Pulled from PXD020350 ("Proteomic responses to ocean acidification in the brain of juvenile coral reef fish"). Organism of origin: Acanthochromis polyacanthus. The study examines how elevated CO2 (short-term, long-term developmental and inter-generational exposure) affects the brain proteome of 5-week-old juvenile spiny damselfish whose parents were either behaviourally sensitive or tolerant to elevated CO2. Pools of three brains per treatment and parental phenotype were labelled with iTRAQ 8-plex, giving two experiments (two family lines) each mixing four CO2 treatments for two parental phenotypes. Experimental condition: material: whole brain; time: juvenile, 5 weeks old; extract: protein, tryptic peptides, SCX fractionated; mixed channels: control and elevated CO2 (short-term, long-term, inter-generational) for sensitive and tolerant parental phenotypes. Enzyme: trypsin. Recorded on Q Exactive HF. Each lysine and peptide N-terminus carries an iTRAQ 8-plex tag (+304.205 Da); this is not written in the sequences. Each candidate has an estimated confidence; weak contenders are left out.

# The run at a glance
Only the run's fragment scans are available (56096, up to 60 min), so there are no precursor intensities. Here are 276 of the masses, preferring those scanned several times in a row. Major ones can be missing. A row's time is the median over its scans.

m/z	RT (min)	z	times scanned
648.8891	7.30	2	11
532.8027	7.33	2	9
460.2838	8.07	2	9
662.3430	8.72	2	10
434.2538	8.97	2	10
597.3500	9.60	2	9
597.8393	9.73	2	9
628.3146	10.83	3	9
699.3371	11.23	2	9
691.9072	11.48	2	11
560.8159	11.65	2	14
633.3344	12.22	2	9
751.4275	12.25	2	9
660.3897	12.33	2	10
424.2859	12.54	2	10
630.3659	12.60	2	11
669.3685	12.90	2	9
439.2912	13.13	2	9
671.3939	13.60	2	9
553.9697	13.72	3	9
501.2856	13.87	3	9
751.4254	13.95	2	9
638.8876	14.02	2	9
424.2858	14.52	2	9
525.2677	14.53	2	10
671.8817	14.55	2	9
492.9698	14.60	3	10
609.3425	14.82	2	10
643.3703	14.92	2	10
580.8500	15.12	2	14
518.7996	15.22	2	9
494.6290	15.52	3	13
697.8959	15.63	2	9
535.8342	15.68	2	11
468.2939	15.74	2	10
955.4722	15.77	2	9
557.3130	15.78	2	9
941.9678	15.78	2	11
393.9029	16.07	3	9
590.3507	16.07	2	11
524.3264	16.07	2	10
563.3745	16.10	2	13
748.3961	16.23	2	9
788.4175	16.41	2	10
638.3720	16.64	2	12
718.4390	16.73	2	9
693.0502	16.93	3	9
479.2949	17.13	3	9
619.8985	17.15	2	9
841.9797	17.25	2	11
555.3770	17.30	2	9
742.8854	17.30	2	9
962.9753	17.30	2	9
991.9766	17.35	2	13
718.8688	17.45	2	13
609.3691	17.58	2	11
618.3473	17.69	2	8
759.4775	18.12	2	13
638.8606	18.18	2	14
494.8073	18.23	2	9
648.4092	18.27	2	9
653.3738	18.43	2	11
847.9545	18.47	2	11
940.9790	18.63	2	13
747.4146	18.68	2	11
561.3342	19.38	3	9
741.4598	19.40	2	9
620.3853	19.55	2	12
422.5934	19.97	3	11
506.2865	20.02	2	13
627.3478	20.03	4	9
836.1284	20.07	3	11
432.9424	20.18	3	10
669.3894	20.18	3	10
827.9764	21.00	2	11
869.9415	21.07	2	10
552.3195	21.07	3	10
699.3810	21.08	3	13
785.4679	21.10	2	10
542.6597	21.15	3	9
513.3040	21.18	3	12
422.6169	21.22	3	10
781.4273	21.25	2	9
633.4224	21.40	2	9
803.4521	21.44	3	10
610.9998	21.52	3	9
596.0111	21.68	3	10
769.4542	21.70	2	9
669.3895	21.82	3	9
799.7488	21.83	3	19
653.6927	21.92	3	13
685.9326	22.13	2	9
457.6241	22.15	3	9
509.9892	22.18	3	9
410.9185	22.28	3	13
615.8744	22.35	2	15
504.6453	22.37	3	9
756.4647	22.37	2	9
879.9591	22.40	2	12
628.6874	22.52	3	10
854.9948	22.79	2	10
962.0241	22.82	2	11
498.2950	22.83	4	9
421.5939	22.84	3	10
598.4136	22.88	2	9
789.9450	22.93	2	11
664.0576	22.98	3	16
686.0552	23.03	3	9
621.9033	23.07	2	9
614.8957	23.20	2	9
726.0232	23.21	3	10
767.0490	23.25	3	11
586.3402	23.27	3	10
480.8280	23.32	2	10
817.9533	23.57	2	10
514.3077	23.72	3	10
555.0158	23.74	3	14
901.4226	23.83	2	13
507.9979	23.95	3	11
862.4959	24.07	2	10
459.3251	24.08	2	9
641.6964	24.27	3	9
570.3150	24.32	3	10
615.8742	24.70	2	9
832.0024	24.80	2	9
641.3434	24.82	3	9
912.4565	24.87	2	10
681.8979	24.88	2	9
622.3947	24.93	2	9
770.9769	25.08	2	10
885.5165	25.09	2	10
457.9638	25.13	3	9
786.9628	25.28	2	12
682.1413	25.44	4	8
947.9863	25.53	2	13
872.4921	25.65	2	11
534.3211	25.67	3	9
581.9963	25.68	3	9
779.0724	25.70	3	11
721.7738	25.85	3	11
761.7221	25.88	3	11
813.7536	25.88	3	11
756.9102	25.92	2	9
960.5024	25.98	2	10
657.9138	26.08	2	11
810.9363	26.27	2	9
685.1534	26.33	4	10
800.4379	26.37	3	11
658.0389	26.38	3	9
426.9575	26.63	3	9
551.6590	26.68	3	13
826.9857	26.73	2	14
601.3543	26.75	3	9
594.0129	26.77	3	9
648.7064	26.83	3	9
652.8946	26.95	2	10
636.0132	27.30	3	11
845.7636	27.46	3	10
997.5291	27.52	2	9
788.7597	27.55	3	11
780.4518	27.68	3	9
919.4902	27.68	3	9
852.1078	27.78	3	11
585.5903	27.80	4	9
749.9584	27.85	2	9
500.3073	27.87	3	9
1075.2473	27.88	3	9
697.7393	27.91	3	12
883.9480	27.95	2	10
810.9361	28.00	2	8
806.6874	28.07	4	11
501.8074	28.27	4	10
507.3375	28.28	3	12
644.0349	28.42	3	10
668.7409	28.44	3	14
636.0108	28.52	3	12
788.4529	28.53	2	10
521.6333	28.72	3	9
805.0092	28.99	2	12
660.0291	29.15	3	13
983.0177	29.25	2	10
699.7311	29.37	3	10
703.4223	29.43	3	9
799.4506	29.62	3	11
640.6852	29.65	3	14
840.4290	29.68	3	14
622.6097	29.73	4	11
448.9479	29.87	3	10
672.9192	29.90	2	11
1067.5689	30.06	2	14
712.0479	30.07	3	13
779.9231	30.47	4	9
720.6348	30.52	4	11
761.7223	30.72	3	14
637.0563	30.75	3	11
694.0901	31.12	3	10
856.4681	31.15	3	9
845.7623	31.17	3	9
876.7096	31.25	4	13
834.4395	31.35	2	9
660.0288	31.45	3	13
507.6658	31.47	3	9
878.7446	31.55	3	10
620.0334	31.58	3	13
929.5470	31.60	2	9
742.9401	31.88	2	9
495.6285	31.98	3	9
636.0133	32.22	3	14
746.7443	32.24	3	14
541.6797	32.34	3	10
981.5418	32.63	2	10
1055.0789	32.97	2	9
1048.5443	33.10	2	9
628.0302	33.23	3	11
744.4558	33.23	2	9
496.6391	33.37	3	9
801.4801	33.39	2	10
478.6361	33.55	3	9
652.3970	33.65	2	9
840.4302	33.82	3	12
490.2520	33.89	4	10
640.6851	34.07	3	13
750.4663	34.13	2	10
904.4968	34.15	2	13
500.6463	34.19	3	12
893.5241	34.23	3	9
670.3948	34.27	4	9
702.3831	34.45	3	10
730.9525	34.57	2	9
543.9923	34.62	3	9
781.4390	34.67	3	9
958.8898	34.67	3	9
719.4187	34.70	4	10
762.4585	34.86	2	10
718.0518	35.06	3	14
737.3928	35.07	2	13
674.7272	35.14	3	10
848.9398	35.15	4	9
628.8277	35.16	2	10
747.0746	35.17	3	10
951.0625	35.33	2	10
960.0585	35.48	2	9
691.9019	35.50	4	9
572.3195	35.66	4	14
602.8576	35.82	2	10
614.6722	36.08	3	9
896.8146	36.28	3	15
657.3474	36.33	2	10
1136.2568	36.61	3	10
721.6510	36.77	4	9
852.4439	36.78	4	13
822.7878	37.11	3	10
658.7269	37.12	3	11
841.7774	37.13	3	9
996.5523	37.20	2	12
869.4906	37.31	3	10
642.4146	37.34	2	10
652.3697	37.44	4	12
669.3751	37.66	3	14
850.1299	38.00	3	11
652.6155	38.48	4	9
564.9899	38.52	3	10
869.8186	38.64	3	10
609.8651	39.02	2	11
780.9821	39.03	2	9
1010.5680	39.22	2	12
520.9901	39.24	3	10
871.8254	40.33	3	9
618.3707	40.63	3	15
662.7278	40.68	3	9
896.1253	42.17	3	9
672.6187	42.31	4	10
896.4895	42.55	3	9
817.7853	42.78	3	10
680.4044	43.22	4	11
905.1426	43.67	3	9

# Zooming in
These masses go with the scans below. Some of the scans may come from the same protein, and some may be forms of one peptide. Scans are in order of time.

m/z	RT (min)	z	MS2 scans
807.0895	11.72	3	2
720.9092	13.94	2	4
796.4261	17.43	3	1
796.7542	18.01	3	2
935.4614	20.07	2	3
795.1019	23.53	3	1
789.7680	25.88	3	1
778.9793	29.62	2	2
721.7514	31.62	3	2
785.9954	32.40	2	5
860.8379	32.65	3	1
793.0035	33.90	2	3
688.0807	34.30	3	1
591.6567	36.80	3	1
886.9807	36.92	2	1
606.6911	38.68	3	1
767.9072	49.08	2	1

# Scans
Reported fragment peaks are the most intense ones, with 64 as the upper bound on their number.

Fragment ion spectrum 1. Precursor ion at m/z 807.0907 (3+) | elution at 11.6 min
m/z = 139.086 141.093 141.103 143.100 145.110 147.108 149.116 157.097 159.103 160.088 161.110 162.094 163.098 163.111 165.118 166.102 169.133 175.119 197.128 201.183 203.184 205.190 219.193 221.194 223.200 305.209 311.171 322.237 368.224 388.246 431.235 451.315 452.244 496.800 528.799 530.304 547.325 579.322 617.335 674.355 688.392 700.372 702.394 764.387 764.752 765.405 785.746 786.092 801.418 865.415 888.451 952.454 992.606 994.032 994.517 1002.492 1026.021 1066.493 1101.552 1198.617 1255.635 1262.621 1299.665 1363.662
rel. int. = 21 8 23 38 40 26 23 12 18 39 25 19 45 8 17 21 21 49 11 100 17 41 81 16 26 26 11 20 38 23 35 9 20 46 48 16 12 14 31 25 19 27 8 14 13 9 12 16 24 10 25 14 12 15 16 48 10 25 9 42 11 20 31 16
Assignment: M(ox)KGDTPVNSTM(ox)SVGQAR
P(correct): 0.99
Source protein: Guanine nucleotide-binding protein subunit gamma (A0A3Q1H1E8)
Assignments: {"175.12": "y1+", "528.80": "b4++", "1002.49": "y10-CH4SO+", "1198.62": "y12-CH4SO+", "431.24": "y4+", "617.34": "y6+", "1299.67": "y13-CH4SO+", "700.37": "y7-CH4SO+", "1066.49": "y10+", "888.45": "y9-CH4SO+", "801.42": "prec-NH3+++", "452.24": "b1+", "1262.62": "y12+", "1363.66": "y13+", "530.30": "y5+", "764.39": "y7+", "952.45": "y9+", "579.32": "b5++", "311.17": "internal-PVN", "865.42": "y8+"}

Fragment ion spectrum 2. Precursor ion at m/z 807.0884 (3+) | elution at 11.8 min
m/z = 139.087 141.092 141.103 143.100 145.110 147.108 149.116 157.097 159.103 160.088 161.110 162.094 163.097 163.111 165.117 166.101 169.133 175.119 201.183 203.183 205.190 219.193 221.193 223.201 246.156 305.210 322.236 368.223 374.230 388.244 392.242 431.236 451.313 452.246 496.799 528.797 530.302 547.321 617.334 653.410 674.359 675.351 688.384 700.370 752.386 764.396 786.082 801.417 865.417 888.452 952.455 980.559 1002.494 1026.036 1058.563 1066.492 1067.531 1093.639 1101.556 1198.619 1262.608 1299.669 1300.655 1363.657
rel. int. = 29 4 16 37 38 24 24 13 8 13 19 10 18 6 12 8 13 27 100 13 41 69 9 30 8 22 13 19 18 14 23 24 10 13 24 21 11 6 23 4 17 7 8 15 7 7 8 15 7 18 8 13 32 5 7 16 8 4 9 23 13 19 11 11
The same precursor as scan 1 and at about the same time. Shared peaks include scan 1's y4+, y5+, y6+, y8+, y9+, y10+, y12+ and y13+.
Assignment: M(ox)KGDTPVNSTM(ox)SVGQAR
P(correct): 0.99
Source protein: Guanine nucleotide-binding protein subunit gamma (A0A3Q1H1E8)
Assignments: {"1002.49": "y10-CH4SO+", "175.12": "y1+", "431.24": "y4+", "1198.62": "y12-CH4SO+", "617.33": "y6+", "305.21": "cleaved tag", "528.80": "b4++", "1299.67": "y13-CH4SO+", "888.45": "y9-CH4SO+", "1066.49": "y10+", "801.42": "prec-NH3+++", "700.37": "y7-CH4SO+", "1262.61": "y12+", "452.25": "b1+", "1363.66": "y13+", "530.30": "y5+", "1101.56": "y11-CH4SO+", "952.46": "y9+", "246.16": "y2+", "865.42": "y8+", "1093.64": "b5-CH4SO+"}

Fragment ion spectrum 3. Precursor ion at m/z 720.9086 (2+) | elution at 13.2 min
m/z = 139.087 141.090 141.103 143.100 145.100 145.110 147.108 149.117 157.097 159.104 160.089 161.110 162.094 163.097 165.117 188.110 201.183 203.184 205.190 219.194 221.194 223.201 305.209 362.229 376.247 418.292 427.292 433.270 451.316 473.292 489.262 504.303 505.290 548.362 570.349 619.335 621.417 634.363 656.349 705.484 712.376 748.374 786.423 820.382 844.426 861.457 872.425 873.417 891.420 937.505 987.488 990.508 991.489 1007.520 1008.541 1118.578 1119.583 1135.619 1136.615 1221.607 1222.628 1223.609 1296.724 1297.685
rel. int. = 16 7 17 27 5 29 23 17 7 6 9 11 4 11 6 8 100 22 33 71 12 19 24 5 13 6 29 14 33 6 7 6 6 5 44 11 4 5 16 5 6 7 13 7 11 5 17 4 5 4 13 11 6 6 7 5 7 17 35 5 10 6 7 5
Assignment: QADEIEK
P(correct): 0.90
Source protein: Actin-related protein 2/3 complex subunit 4 (A0A3Q1GHK8)
Assignments: {"451.32": "y1+", "305.21": "cleaved tag", "433.27": "b1+", "990.51": "b6+", "844.43": "b5-NH3+", "619.34": "b3+", "1008.54": "y6+", "748.37": "b4+", "504.30": "b2+", "861.46": "b5+", "937.51": "y5+"}

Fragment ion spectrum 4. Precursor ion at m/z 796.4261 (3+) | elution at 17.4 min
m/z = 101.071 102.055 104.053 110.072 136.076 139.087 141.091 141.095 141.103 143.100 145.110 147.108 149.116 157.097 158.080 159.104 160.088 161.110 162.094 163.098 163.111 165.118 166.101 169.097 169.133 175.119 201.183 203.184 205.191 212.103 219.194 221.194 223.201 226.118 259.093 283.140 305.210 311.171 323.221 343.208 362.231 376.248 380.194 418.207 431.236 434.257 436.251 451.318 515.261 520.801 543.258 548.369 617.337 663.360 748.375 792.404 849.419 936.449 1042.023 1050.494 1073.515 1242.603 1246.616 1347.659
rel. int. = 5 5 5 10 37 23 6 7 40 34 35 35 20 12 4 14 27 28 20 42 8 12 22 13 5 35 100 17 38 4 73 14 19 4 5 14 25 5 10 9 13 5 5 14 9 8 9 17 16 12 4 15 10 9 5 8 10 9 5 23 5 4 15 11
Compared with scan 2, the neutral mass is about 31.99 Da lighter. Recurring here: scan 2's y1+, y4+ and y6+.
Assignment: MKGDTPVNSTMSVGQAR
P(correct): 0.90
Source protein: Guanine nucleotide-binding protein subunit gamma (A0A3Q1H1E8)
Assignments: {"175.12": "y1+", "305.21": "cleaved tag", "1050.49": "y10+", "1246.62": "y12+", "520.80": "b4++", "1347.66": "y13+", "617.34": "y6+", "849.42": "y8+", "431.24": "y4+", "936.45": "y9+", "436.25": "b1+", "104.05": "immonium M", "748.38": "y7+", "101.07": "immonium Q"}

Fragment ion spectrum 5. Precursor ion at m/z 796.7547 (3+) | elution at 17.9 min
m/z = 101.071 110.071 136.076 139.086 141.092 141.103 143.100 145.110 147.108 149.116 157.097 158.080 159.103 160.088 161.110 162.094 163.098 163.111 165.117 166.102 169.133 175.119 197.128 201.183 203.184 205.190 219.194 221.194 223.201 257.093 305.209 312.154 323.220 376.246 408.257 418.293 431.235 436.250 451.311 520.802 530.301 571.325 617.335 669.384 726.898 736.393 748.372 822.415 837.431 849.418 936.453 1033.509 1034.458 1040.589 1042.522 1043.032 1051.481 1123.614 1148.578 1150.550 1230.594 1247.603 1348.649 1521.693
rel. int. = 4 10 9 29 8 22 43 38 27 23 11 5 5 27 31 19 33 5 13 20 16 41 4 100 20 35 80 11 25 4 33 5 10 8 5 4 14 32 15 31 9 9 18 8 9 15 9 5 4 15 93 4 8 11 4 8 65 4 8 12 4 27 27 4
Relative to scan 4, the neutral mass is about 0.99 Da heavier. Shared peaks include that scan's b1+, b4++, y1+, y4+, y6+, y7+, y8+ and y9+. Moved by the same mass: scan 4's y10+ to 1051.48, y12+ to 1247.60, y13+ to 1348.65.
Assignment: MKGDTPVN(deam)STMSVGQAR
P(correct): 0.99
Source protein: Guanine nucleotide-binding protein subunit gamma (A0A3Q1H1E8)
Assignments: {"936.45": "y9+", "1051.48": "y10+", "175.12": "y1+", "305.21": "cleaved tag", "436.25": "b1+", "520.80": "b4++", "1247.60": "y12+", "1348.65": "y13+", "617.34": "y6+", "849.42": "y8+", "431.24": "y4+", "1150.55": "y11+", "1040.59": "b4+", "571.33": "b5++", "726.90": "b8++", "748.37": "y7+", "530.30": "y5+", "669.38": "b7++", "1034.46": "y10-NH3+", "408.26": "a1+", "312.15": "internal-PVN(deam)", "101.07": "immonium Q"}

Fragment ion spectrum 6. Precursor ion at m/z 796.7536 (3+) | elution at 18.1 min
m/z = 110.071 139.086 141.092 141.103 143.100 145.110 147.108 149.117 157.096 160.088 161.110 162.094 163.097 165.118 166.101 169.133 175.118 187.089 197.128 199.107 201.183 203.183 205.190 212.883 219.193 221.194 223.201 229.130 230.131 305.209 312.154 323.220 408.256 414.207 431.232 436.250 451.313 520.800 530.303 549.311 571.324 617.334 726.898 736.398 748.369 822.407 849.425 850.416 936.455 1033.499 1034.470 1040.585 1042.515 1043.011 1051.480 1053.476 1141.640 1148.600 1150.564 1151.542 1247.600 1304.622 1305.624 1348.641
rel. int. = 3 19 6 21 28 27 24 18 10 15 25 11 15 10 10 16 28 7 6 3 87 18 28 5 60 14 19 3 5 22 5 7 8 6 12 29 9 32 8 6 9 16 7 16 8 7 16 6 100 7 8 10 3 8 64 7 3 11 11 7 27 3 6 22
Same precursor as scan 5 and at about the same time. Recurring here: scan 5's y6+, y7+, y8+, y9+, y10+, y11+, y12+ and y13+.
Assignment: MKGDTPVN(deam)STMSVGQAR
P(correct): 0.99
Source protein: Guanine nucleotide-binding protein subunit gamma (A0A3Q1H1E8)
Assignments: {"936.46": "y9+", "1051.48": "y10+", "520.80": "b4++", "436.25": "b1+", "175.12": "y1+", "1247.60": "y12+", "305.21": "cleaved tag", "1348.64": "y13+", "617.33": "y6+", "849.43": "y8+", "431.23": "y4+", "1150.56": "y11+", "1040.59": "b4+", "571.32": "b5++", "748.37": "y7+", "530.30": "y5+", "408.26": "a1+", "726.90": "b8++", "414.21": "y4-NH3+", "312.15": "internal-PVN(deam)", "1141.64": "b5+", "229.13": "y2-NH3+"}

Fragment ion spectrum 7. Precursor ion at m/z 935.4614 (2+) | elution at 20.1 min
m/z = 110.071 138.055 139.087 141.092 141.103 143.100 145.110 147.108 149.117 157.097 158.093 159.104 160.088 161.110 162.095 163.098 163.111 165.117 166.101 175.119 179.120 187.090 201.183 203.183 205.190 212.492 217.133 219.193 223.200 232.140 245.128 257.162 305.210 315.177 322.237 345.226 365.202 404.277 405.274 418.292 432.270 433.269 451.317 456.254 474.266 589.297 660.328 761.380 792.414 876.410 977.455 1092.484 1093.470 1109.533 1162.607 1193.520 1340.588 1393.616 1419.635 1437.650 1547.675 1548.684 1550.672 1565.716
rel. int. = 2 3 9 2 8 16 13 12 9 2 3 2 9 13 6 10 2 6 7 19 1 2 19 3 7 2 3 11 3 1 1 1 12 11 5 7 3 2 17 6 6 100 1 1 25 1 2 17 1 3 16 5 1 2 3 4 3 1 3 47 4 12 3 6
Assignment: QPFTDTDTADEAVR
P(correct): 0.99
Source protein: Leucine carboxyl methyltransferase 1 (A0A3Q1EY06)
Assignments: {"433.27": "b1+", "1437.65": "y13+", "474.27": "y4+", "175.12": "y1+", "761.38": "y7+", "405.27": "a1+", "977.46": "y9+", "305.21": "cleaved tag", "345.23": "y3+", "1092.48": "y10+", "1193.52": "y11+", "217.13": "internal-PF-CO", "1419.64": "y13-H2O+", "876.41": "y8+", "1340.59": "y12+", "158.09": "y1-NH3+", "1109.53": "b7+", "660.33": "y6+", "245.13": "internal-PF", "589.30": "y5+", "456.25": "y4-H2O+", "257.16": "y2-NH3+"}

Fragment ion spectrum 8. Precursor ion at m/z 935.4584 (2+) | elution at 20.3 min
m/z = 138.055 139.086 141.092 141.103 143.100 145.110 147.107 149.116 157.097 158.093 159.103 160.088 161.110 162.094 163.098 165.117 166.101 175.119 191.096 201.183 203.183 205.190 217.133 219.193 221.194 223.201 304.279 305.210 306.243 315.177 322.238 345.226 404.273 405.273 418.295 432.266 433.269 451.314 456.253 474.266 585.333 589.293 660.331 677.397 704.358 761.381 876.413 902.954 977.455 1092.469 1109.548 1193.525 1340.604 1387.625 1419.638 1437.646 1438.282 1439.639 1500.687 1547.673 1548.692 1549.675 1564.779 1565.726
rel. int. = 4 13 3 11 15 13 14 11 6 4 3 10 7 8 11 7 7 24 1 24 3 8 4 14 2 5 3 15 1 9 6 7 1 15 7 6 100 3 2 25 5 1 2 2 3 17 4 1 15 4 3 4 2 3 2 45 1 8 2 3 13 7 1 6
The same precursor as scan 7 and at about the same time. Shared peaks include scan 7's y6+, y7+, y8+, y9+, y10+, y11+, y12+ and y13+.
Assignment: QPFTDTDTADEAVR
P(correct): 0.99
Source protein: Leucine carboxyl methyltransferase 1 (A0A3Q1EY06)
Assignments: {"433.27": "b1+", "1437.65": "y13+", "474.27": "y4+", "175.12": "y1+", "761.38": "y7+", "305.21": "cleaved tag", "405.27": "a1+", "977.46": "y9+", "345.23": "y3+", "1092.47": "y10+", "1193.53": "y11+", "158.09": "y1-NH3+", "876.41": "y8+", "1109.55": "b7+", "1340.60": "y12+", "1419.64": "y13-H2O+", "456.25": "y4-H2O+", "660.33": "y6+", "677.40": "b3+", "589.29": "y5+"}

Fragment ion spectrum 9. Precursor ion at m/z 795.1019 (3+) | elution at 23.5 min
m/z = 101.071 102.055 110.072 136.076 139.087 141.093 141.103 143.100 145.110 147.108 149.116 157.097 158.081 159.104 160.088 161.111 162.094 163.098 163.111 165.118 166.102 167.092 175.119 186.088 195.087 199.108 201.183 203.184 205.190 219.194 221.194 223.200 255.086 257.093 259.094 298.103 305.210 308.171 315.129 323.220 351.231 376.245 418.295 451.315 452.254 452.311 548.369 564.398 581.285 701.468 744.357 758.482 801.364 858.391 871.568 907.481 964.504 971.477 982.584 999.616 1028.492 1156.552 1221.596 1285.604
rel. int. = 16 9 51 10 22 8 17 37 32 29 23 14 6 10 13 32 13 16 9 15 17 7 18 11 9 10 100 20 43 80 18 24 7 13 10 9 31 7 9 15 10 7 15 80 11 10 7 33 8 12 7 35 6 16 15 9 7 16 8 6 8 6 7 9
Assignment: M(ox)EYGGLGQEVQIGHIK
P(correct): 0.99
Source protein: Carboxymethylenebutenolidase homolog (A0A3Q1GLR8)
Assignments: {"451.32": "y1+", "110.07": "immonium H", "758.48": "y4+", "564.40": "y2+", "305.21": "cleaved tag", "101.07": "immonium Q", "971.48": "b6+", "858.39": "b5+", "871.57": "y5+", "701.47": "y3+", "452.25": "b1+", "136.08": "immonium Y", "351.23": "y3++", "907.48": "b6-CH4SO+", "315.13": "internal-GQE", "102.06": "immonium E", "1285.60": "b9+", "1028.49": "b7+", "982.58": "y6-NH3+", "581.29": "b2+", "964.50": "b7-CH4SO+", "1221.60": "b9-CH4SO+", "308.17": "internal-IGH", "744.36": "b3+", "801.36": "b4+", "1156.55": "b8+", "999.62": "y6+"}

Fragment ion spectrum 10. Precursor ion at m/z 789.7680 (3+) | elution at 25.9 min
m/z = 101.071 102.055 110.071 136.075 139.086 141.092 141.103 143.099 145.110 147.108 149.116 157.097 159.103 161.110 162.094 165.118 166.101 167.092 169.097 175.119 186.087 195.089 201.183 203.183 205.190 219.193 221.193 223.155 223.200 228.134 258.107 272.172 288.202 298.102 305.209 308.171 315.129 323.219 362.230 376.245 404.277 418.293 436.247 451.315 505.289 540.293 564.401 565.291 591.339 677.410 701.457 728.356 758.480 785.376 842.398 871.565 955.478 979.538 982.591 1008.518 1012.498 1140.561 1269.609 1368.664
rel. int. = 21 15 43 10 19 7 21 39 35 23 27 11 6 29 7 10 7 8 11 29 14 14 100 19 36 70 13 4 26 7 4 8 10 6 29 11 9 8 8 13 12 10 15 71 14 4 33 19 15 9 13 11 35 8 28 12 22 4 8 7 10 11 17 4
Relative to scan 9, the neutral mass is about 16.00 Da lighter. Shared peaks include scan 9's y1+, y2+, y3+, y4+ and y5+. Shifted by that mass: scan 9's b1+ to 436.25, b2+ to 565.29, b3+ to 728.36, b4+ to 785.38, b5+ to 842.40.
Assignment: MEYGGLGQEVQIGHIK
P(correct): 0.99
Source protein: Carboxymethylenebutenolidase homolog (A0A3Q1GLR8)
Assignments: {"451.32": "y1+", "110.07": "immonium H", "758.48": "y4+", "564.40": "y2+", "305.21": "cleaved tag", "842.40": "b5+", "955.48": "b6+", "101.07": "immonium Q", "565.29": "b2+", "1269.61": "b9+", "436.25": "b1+", "102.06": "immonium E", "701.46": "y3+", "871.57": "y5+", "728.36": "b3+", "308.17": "internal-IGH", "1140.56": "b8+", "1012.50": "b7+", "136.08": "immonium Y", "315.13": "internal-GQE", "982.59": "y6-NH3+", "785.38": "b4+", "228.13": "internal-GGL", "1368.66": "b10+"}

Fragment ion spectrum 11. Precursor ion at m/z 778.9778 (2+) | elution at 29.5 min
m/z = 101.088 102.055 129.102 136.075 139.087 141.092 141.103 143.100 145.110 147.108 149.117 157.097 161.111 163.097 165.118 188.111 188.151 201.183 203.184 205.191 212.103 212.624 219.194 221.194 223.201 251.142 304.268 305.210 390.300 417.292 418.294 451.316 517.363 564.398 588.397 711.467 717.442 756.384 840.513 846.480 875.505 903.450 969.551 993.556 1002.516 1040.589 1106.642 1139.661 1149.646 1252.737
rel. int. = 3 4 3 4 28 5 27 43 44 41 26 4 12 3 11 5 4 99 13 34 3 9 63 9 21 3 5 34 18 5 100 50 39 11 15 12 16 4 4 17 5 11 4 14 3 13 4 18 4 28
Assignment: IVAEEFLK
P(correct): 0.99
Source protein: Actin-related protein 2/3 complex subunit 4 (A0A3Q1GHK8)
Assignments: {"418.29": "b1+", "451.32": "y1+", "517.36": "b2+", "305.21": "cleaved tag", "1139.66": "y7+", "390.30": "a1+", "846.48": "b5+", "717.44": "b4+", "588.40": "b3+", "993.56": "b6+", "1040.59": "y6+", "711.47": "y3+", "564.40": "y2+", "969.55": "y5+", "1106.64": "b7+", "102.06": "immonium E", "840.51": "y4+"}

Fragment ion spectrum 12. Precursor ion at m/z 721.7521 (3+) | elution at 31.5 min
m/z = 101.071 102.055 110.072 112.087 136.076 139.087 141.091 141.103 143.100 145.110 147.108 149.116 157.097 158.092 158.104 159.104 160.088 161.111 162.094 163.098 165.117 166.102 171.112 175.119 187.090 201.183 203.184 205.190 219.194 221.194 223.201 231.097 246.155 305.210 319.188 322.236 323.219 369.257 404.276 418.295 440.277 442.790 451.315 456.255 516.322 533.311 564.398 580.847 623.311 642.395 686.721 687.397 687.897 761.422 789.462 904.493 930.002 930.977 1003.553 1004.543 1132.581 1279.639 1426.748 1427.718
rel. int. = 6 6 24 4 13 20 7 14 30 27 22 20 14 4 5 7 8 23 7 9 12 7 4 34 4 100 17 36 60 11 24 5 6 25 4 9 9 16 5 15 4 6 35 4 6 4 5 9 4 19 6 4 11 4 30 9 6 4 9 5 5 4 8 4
Assignment: KFFEVDFPTVVAR
P(correct): 0.99
Source protein: Leucine carboxyl methyltransferase 1 (A0A3Q1EY06)
Assignments: {"175.12": "y1+", "789.46": "y7+", "305.21": "cleaved tag", "642.40": "y6+", "369.26": "b1++", "687.90": "b6++", "580.85": "b4++", "1003.55": "y9+", "904.49": "y8+", "1426.75": "y12+", "516.32": "b3++", "442.79": "b2++", "246.16": "y2+", "102.06": "immonium E", "1132.58": "y10+", "761.42": "b7++", "112.09": "immonium R-NH3", "158.09": "y1-NH3+"}

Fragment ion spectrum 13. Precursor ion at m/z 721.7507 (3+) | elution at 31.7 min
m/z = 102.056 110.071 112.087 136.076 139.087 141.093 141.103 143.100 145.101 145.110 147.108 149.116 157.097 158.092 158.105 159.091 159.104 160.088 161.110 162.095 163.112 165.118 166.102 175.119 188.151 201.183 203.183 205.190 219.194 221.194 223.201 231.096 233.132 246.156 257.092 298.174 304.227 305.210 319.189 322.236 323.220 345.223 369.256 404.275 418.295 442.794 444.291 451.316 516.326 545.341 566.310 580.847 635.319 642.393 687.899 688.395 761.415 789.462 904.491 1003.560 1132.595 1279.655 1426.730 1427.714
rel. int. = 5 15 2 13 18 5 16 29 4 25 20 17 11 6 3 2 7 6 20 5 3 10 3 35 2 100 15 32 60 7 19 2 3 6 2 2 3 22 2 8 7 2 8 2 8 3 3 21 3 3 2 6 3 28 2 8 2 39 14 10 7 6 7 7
The same precursor as scan 12 and at about the same time. Recurring here: scan 12's y1+, y2+, y6+, y7+, y8+, y9+, y10+ and y12+.
Assignment: KFFEVDFPTVVAR
P(correct): 0.99
Source protein: Leucine carboxyl methyltransferase 1 (A0A3Q1EY06)
Assignments: {"789.46": "y7+", "175.12": "y1+", "642.39": "y6+", "305.21": "cleaved tag", "904.49": "y8+", "1003.56": "y9+", "369.26": "b1++", "1426.73": "y12+", "1132.60": "y10+", "246.16": "y2+", "1279.66": "y11+", "580.85": "b4++", "158.09": "y1-NH3+", "102.06": "immonium E", "545.34": "y5+", "442.79": "b2++", "516.33": "b3++", "444.29": "y4+", "112.09": "immonium R-NH3", "687.90": "b6++", "345.22": "y3+", "298.17": "internal-PTV"}

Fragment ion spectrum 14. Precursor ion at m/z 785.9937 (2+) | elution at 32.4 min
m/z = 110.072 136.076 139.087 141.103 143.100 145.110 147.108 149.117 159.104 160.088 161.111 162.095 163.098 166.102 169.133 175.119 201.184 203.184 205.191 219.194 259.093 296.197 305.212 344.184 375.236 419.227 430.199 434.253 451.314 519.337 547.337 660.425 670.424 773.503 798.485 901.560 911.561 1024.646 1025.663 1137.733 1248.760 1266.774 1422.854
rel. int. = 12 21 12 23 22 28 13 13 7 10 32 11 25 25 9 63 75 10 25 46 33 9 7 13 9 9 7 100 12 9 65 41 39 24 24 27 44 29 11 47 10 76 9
Assignment: ELLLQPVVISR
P(correct): 0.99
Source protein: a variant or close relative of Actin-related protein 2/3 complex subunit 4 (A0A3Q1GHK8)
Assignments: {"434.25": "b1+", "547.34": "b2+", "175.12": "y1+", "1137.73": "y10+", "911.56": "y8+", "660.43": "b3+", "670.42": "y6+", "1024.65": "y9+", "901.56": "b5+", "773.50": "b4+", "798.49": "y7+", "519.34": "a2+", "296.20": "internal-PVV", "375.24": "y3+", "305.21": "cleaved tag"}

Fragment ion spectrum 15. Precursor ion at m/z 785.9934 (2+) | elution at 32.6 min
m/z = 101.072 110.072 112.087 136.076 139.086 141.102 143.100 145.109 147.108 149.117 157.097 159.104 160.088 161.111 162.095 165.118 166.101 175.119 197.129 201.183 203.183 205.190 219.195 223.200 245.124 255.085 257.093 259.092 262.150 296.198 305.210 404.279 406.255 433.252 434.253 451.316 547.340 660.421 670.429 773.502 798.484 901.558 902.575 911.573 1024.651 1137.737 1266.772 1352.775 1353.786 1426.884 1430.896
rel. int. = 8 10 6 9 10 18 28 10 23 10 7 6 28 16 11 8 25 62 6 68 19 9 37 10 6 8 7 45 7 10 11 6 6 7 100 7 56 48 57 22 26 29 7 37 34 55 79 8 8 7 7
Same precursor as scan 14 and at about the same time. Recurring here: scan 14's b4+, b5+, y1+, y6+, y7+, y8+, y9+ and y10+.
Assignment: ELLLQPVVISR
P(correct): 0.99
Source protein: a variant or close relative of Actin-related protein 2/3 complex subunit 4 (A0A3Q1GHK8)
Assignments: {"434.25": "b1+", "175.12": "y1+", "670.43": "y6+", "547.34": "b2+", "1137.74": "y10+", "660.42": "b3+", "911.57": "y8+", "1024.65": "y9+", "901.56": "b5+", "798.48": "y7+", "773.50": "b4+", "305.21": "cleaved tag", "296.20": "internal-PVV", "101.07": "immonium Q", "262.15": "y2+", "245.12": "y2-NH3+", "406.26": "a1+", "112.09": "immonium R-NH3", "197.13": "internal-PV"}

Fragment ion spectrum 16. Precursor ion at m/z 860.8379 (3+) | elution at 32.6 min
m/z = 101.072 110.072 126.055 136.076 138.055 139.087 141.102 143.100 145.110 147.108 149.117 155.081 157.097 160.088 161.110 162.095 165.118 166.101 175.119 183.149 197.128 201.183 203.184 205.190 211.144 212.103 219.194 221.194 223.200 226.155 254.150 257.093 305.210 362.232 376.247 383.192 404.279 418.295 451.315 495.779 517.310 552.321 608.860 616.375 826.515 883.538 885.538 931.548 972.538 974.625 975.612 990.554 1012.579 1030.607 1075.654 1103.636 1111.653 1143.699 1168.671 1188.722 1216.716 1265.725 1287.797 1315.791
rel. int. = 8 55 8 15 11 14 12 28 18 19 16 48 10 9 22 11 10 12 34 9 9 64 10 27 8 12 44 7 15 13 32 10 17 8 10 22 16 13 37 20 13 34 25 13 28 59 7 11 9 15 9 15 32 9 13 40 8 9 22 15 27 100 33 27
Assignment: LREGETIIVPGVEGPIVTQIR
P(correct): 0.99
Source protein: Eukaryotic translation initiation factor 5B (A0A3Q1EHN0)
Assignments: {"1265.73": "y12+", "883.54": "y8+", "1103.64": "b7+", "175.12": "y1+", "552.32": "b7++", "1287.80": "a9+", "1012.58": "y9+", "254.15": "internal-VPG", "826.52": "y7+", "1216.72": "b8+", "1315.79": "b9+", "608.86": "b8++", "383.19": "internal-PGVE", "1168.67": "y11+", "495.78": "b6++", "1188.72": "a8+", "990.55": "b6+", "517.31": "y4+", "616.38": "y5+", "418.30": "b1+", "972.54": "b6-H2O+", "1111.65": "y10+", "101.07": "immonium Q"}

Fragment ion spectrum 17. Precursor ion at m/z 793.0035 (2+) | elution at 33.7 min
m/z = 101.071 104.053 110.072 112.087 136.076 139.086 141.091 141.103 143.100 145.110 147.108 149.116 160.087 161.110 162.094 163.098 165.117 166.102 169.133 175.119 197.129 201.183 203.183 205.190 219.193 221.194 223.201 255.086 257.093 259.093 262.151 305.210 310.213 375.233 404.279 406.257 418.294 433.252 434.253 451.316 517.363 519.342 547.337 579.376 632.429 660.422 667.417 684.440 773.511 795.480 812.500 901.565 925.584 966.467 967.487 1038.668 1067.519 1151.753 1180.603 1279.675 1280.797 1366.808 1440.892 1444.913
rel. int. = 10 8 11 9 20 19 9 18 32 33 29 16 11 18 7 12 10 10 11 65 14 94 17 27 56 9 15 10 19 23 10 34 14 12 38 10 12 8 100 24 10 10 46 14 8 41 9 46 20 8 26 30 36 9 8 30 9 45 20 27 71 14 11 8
Assignment: ELLLQPVIISR
P(correct): 0.99
Source protein: Actin-related protein 2/3 complex subunit 4 (A0A3Q1GHK8)
Assignments: {"434.25": "b1+", "175.12": "y1+", "547.34": "b2+", "684.44": "y6+", "1151.75": "y10+", "660.42": "b3+", "925.58": "y8+", "305.21": "cleaved tag", "1038.67": "y9+", "901.57": "b5+", "812.50": "y7+", "773.51": "b4+", "310.21": "internal-PVI", "375.23": "y3+", "101.07": "immonium Q", "406.26": "a1+", "262.15": "y2+", "519.34": "a2+", "667.42": "y6-NH3+", "112.09": "immonium R-NH3", "632.43": "a3+", "795.48": "y7-NH3+"}

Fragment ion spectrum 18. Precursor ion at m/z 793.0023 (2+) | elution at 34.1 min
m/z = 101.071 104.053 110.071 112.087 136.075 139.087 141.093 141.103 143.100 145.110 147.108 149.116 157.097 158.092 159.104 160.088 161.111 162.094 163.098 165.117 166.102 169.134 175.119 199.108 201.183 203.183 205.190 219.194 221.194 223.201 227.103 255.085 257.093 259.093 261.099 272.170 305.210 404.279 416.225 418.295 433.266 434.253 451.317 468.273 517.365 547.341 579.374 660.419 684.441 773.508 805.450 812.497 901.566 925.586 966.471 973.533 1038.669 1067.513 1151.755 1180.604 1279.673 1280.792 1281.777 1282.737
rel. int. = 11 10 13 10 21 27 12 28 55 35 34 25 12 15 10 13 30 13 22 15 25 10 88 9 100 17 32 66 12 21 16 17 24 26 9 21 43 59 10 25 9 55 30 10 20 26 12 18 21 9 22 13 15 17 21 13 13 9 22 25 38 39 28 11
Same precursor as scan 17 and at about the same time. Recurring here: that scan's b4+, b5+, y1+, y6+, y7+, y8+, y9+ and y10+.
Assignment: ELLLQPVIISR
P(correct): 0.99
Source protein: Actin-related protein 2/3 complex subunit 4 (A0A3Q1GHK8)
Assignments: {"175.12": "y1+", "434.25": "b1+", "305.21": "cleaved tag", "547.34": "b2+", "1151.76": "y10+", "684.44": "y6+", "660.42": "b3+", "925.59": "y8+", "901.57": "b5+", "158.09": "y1-NH3+", "1038.67": "y9+", "812.50": "y7+", "101.07": "immonium Q", "112.09": "immonium R-NH3", "773.51": "b4+"}

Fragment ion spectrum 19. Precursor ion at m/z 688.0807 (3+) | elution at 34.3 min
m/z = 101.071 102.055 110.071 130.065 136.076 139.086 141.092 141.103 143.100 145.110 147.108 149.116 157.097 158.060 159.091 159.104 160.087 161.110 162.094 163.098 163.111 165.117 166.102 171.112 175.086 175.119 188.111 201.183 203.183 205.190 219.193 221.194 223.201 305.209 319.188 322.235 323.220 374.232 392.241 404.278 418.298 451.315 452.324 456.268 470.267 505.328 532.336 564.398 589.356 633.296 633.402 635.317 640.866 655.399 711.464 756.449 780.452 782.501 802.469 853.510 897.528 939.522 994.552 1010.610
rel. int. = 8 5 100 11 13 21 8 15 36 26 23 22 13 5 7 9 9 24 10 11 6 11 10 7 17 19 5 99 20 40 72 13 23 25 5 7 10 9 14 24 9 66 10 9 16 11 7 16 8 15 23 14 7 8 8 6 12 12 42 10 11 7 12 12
Assignment: VQGVNHLLDAFIK
P(correct): 0.99
Source protein: Leucine carboxyl methyltransferase 1 (A0A3Q1EY06)
Assignments: {"110.07": "immonium H", "451.32": "y1+", "802.47": "b5+", "305.21": "cleaved tag", "404.28": "b1+", "564.40": "y2+", "470.27": "b6++", "1010.61": "y6+", "782.50": "y4+", "897.53": "y5+", "589.36": "b3+", "101.07": "immonium Q", "711.46": "y3+", "640.87": "b9++", "532.34": "b2+", "939.52": "b6+"}

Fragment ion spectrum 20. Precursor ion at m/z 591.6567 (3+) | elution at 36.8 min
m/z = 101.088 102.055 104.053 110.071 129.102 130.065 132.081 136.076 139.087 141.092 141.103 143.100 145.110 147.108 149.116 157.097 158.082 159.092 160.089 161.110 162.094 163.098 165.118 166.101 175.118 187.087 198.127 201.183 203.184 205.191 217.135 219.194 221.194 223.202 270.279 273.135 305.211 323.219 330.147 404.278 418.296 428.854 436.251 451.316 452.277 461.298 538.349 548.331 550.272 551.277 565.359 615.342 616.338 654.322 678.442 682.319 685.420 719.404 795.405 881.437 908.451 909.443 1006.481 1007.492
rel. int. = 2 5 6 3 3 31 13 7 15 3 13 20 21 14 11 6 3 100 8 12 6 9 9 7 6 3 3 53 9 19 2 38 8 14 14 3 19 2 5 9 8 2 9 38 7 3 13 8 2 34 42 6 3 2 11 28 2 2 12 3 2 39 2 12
Assignment: MDMLNWLNK
P(correct): 0.99
Source protein: Carboxymethylenebutenolidase homolog (A0A3Q1GLR8)
Assignments: {"159.09": "immonium W", "565.36": "y2+", "909.44": "b5+", "451.32": "y1+", "551.28": "b2+", "682.32": "b3+", "305.21": "cleaved tag", "795.41": "b4+", "678.44": "y3+", "436.25": "b1+", "548.33": "y2-NH3+", "104.05": "immonium M", "654.32": "a3+"}

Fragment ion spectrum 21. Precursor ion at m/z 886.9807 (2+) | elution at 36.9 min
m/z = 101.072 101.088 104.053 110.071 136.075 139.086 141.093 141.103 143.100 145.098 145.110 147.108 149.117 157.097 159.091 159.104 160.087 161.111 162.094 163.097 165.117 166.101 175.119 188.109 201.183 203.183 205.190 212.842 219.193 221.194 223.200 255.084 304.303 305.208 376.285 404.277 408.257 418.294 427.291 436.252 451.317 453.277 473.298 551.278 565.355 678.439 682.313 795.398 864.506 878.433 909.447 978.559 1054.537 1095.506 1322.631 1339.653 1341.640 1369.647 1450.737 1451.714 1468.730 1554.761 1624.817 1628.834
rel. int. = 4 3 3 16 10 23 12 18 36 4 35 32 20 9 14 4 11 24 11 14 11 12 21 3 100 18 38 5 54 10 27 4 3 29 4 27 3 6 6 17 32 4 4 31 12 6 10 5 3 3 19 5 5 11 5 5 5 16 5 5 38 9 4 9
Same neutral mass as scan 20, at another charge and at about the same time. Recurring here: that scan's b1+, b2+, b3+, b4+, b5+, y1+, y2+ and y3+.
Assignment: MDMLNWLNK
P(correct): 0.99
Source protein: Carboxymethylenebutenolidase homolog (A0A3Q1GLR8)
Assignments: {"451.32": "y1+", "551.28": "b2+", "305.21": "cleaved tag", "909.45": "b5+", "436.25": "b1+", "159.09": "immonium W", "565.36": "y2+", "1095.51": "b6+", "682.31": "b3+", "678.44": "y3+", "795.40": "b4+", "1322.63": "b8+", "978.56": "y5+", "864.51": "y4+", "104.05": "immonium M", "408.26": "a1+"}

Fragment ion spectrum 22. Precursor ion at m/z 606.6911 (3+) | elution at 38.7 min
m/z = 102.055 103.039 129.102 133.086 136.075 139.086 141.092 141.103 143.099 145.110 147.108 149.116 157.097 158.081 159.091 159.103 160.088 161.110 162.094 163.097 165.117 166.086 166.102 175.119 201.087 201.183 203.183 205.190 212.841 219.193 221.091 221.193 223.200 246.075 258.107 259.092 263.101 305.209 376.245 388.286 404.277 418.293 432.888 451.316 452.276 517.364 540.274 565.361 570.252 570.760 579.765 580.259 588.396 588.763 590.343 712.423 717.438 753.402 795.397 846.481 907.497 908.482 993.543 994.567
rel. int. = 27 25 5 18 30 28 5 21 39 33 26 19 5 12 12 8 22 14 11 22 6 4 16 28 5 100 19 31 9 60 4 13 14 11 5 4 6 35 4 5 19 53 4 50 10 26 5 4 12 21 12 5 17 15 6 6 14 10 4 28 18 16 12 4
Compared with scan 11, the neutral mass is about 261.11 Da heavier. Shared peaks include that scan's b1+, b2+, b3+, b4+, b5+ and b6+. Shifted by that mass: scan 11's y1+ to 712.42 (y3+ here).
Assignment: IVAEEFLKNF
P(correct): 0.90
Source protein: Actin-related protein 2/3 complex subunit 4 (A0A3Q1GHK8)
Assignments: {"418.29": "b1+", "305.21": "cleaved tag", "846.48": "b5+", "102.06": "immonium E", "517.36": "b2+", "588.40": "b3+", "717.44": "b4+", "993.54": "b6+", "263.10": "y2-NH3+", "712.42": "y3+", "166.09": "y1+"}

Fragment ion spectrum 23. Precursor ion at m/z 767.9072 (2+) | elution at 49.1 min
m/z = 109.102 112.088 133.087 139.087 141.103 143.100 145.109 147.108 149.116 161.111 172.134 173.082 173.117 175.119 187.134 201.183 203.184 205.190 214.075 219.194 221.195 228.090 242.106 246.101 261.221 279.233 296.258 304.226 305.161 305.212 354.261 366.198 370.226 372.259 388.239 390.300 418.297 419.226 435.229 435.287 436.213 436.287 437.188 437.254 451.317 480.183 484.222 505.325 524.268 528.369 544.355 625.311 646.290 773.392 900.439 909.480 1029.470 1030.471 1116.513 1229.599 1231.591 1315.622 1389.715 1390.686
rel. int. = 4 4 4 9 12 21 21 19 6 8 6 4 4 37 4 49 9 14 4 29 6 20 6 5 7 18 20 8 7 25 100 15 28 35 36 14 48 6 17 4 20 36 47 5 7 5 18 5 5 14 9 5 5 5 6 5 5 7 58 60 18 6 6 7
Assignment: unidentified

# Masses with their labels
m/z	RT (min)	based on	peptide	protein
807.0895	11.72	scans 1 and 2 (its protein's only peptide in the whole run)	M(ox)KGDTPVNSTM(ox)SVGQAR	Guanine nucleotide-binding protein subunit gamma (A0A3Q1H1E8) (rests on one peptide)
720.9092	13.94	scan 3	QADEIEK	Actin-related protein 2/3 complex subunit 4 (A0A3Q1GHK8)
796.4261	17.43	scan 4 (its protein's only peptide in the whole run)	MKGDTPVNSTMSVGQAR	Guanine nucleotide-binding protein subunit gamma (A0A3Q1H1E8) (rests on one peptide)
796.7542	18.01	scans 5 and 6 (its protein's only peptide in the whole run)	MKGDTPVN(deam)STMSVGQAR	Guanine nucleotide-binding protein subunit gamma (A0A3Q1H1E8) (rests on one peptide)
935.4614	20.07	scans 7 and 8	QPFTDTDTADEAVR	Leucine carboxyl methyltransferase 1 (A0A3Q1EY06)
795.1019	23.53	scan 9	M(ox)EYGGLGQEVQIGHIK	Carboxymethylenebutenolidase homolog (A0A3Q1GLR8)
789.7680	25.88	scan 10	MEYGGLGQEVQIGHIK	Carboxymethylenebutenolidase homolog (A0A3Q1GLR8)
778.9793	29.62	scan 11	IVAEEFLK	Actin-related protein 2/3 complex subunit 4 (A0A3Q1GHK8)
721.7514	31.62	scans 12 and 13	KFFEVDFPTVVAR	Leucine carboxyl methyltransferase 1 (A0A3Q1EY06)
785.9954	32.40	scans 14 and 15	ELLLQPVVISR	a variant or close relative of Actin-related protein 2/3 complex subunit 4 (A0A3Q1GHK8)
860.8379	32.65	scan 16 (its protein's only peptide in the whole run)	LREGETIIVPGVEGPIVTQIR	Eukaryotic translation initiation factor 5B (A0A3Q1EHN0) (rests on one peptide)
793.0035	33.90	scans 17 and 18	ELLLQPVIISR	Actin-related protein 2/3 complex subunit 4 (A0A3Q1GHK8)
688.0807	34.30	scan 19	VQGVNHLLDAFIK	Leucine carboxyl methyltransferase 1 (A0A3Q1EY06)
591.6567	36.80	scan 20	MDMLNWLNK	Carboxymethylenebutenolidase homolog (A0A3Q1GLR8)
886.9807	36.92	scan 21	MDMLNWLNK	Carboxymethylenebutenolidase homolog (A0A3Q1GLR8)
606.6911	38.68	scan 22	IVAEEFLKNF	Actin-related protein 2/3 complex subunit 4 (A0A3Q1GHK8)
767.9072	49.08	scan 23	unlabelled	-

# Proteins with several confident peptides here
- Scans 3, 11, 14, 15, 17, 18 and 22: 5 peptides of Actin-related protein 2/3 complex subunit 4 (A0A3Q1GHK8) or of its close relatives.
- Scans 7, 8, 12, 13 and 19: 3 peptides of Leucine carboxyl methyltransferase 1 (A0A3Q1EY06). These scans cover residues 5-18, 65-77 and 108-120 of its 325 residues.
- Scans 9, 10, 20 and 21: 2 peptides of Carboxymethylenebutenolidase homolog (A0A3Q1GLR8). These scans cover residues 16-31 and 235-243 of its 245 residues.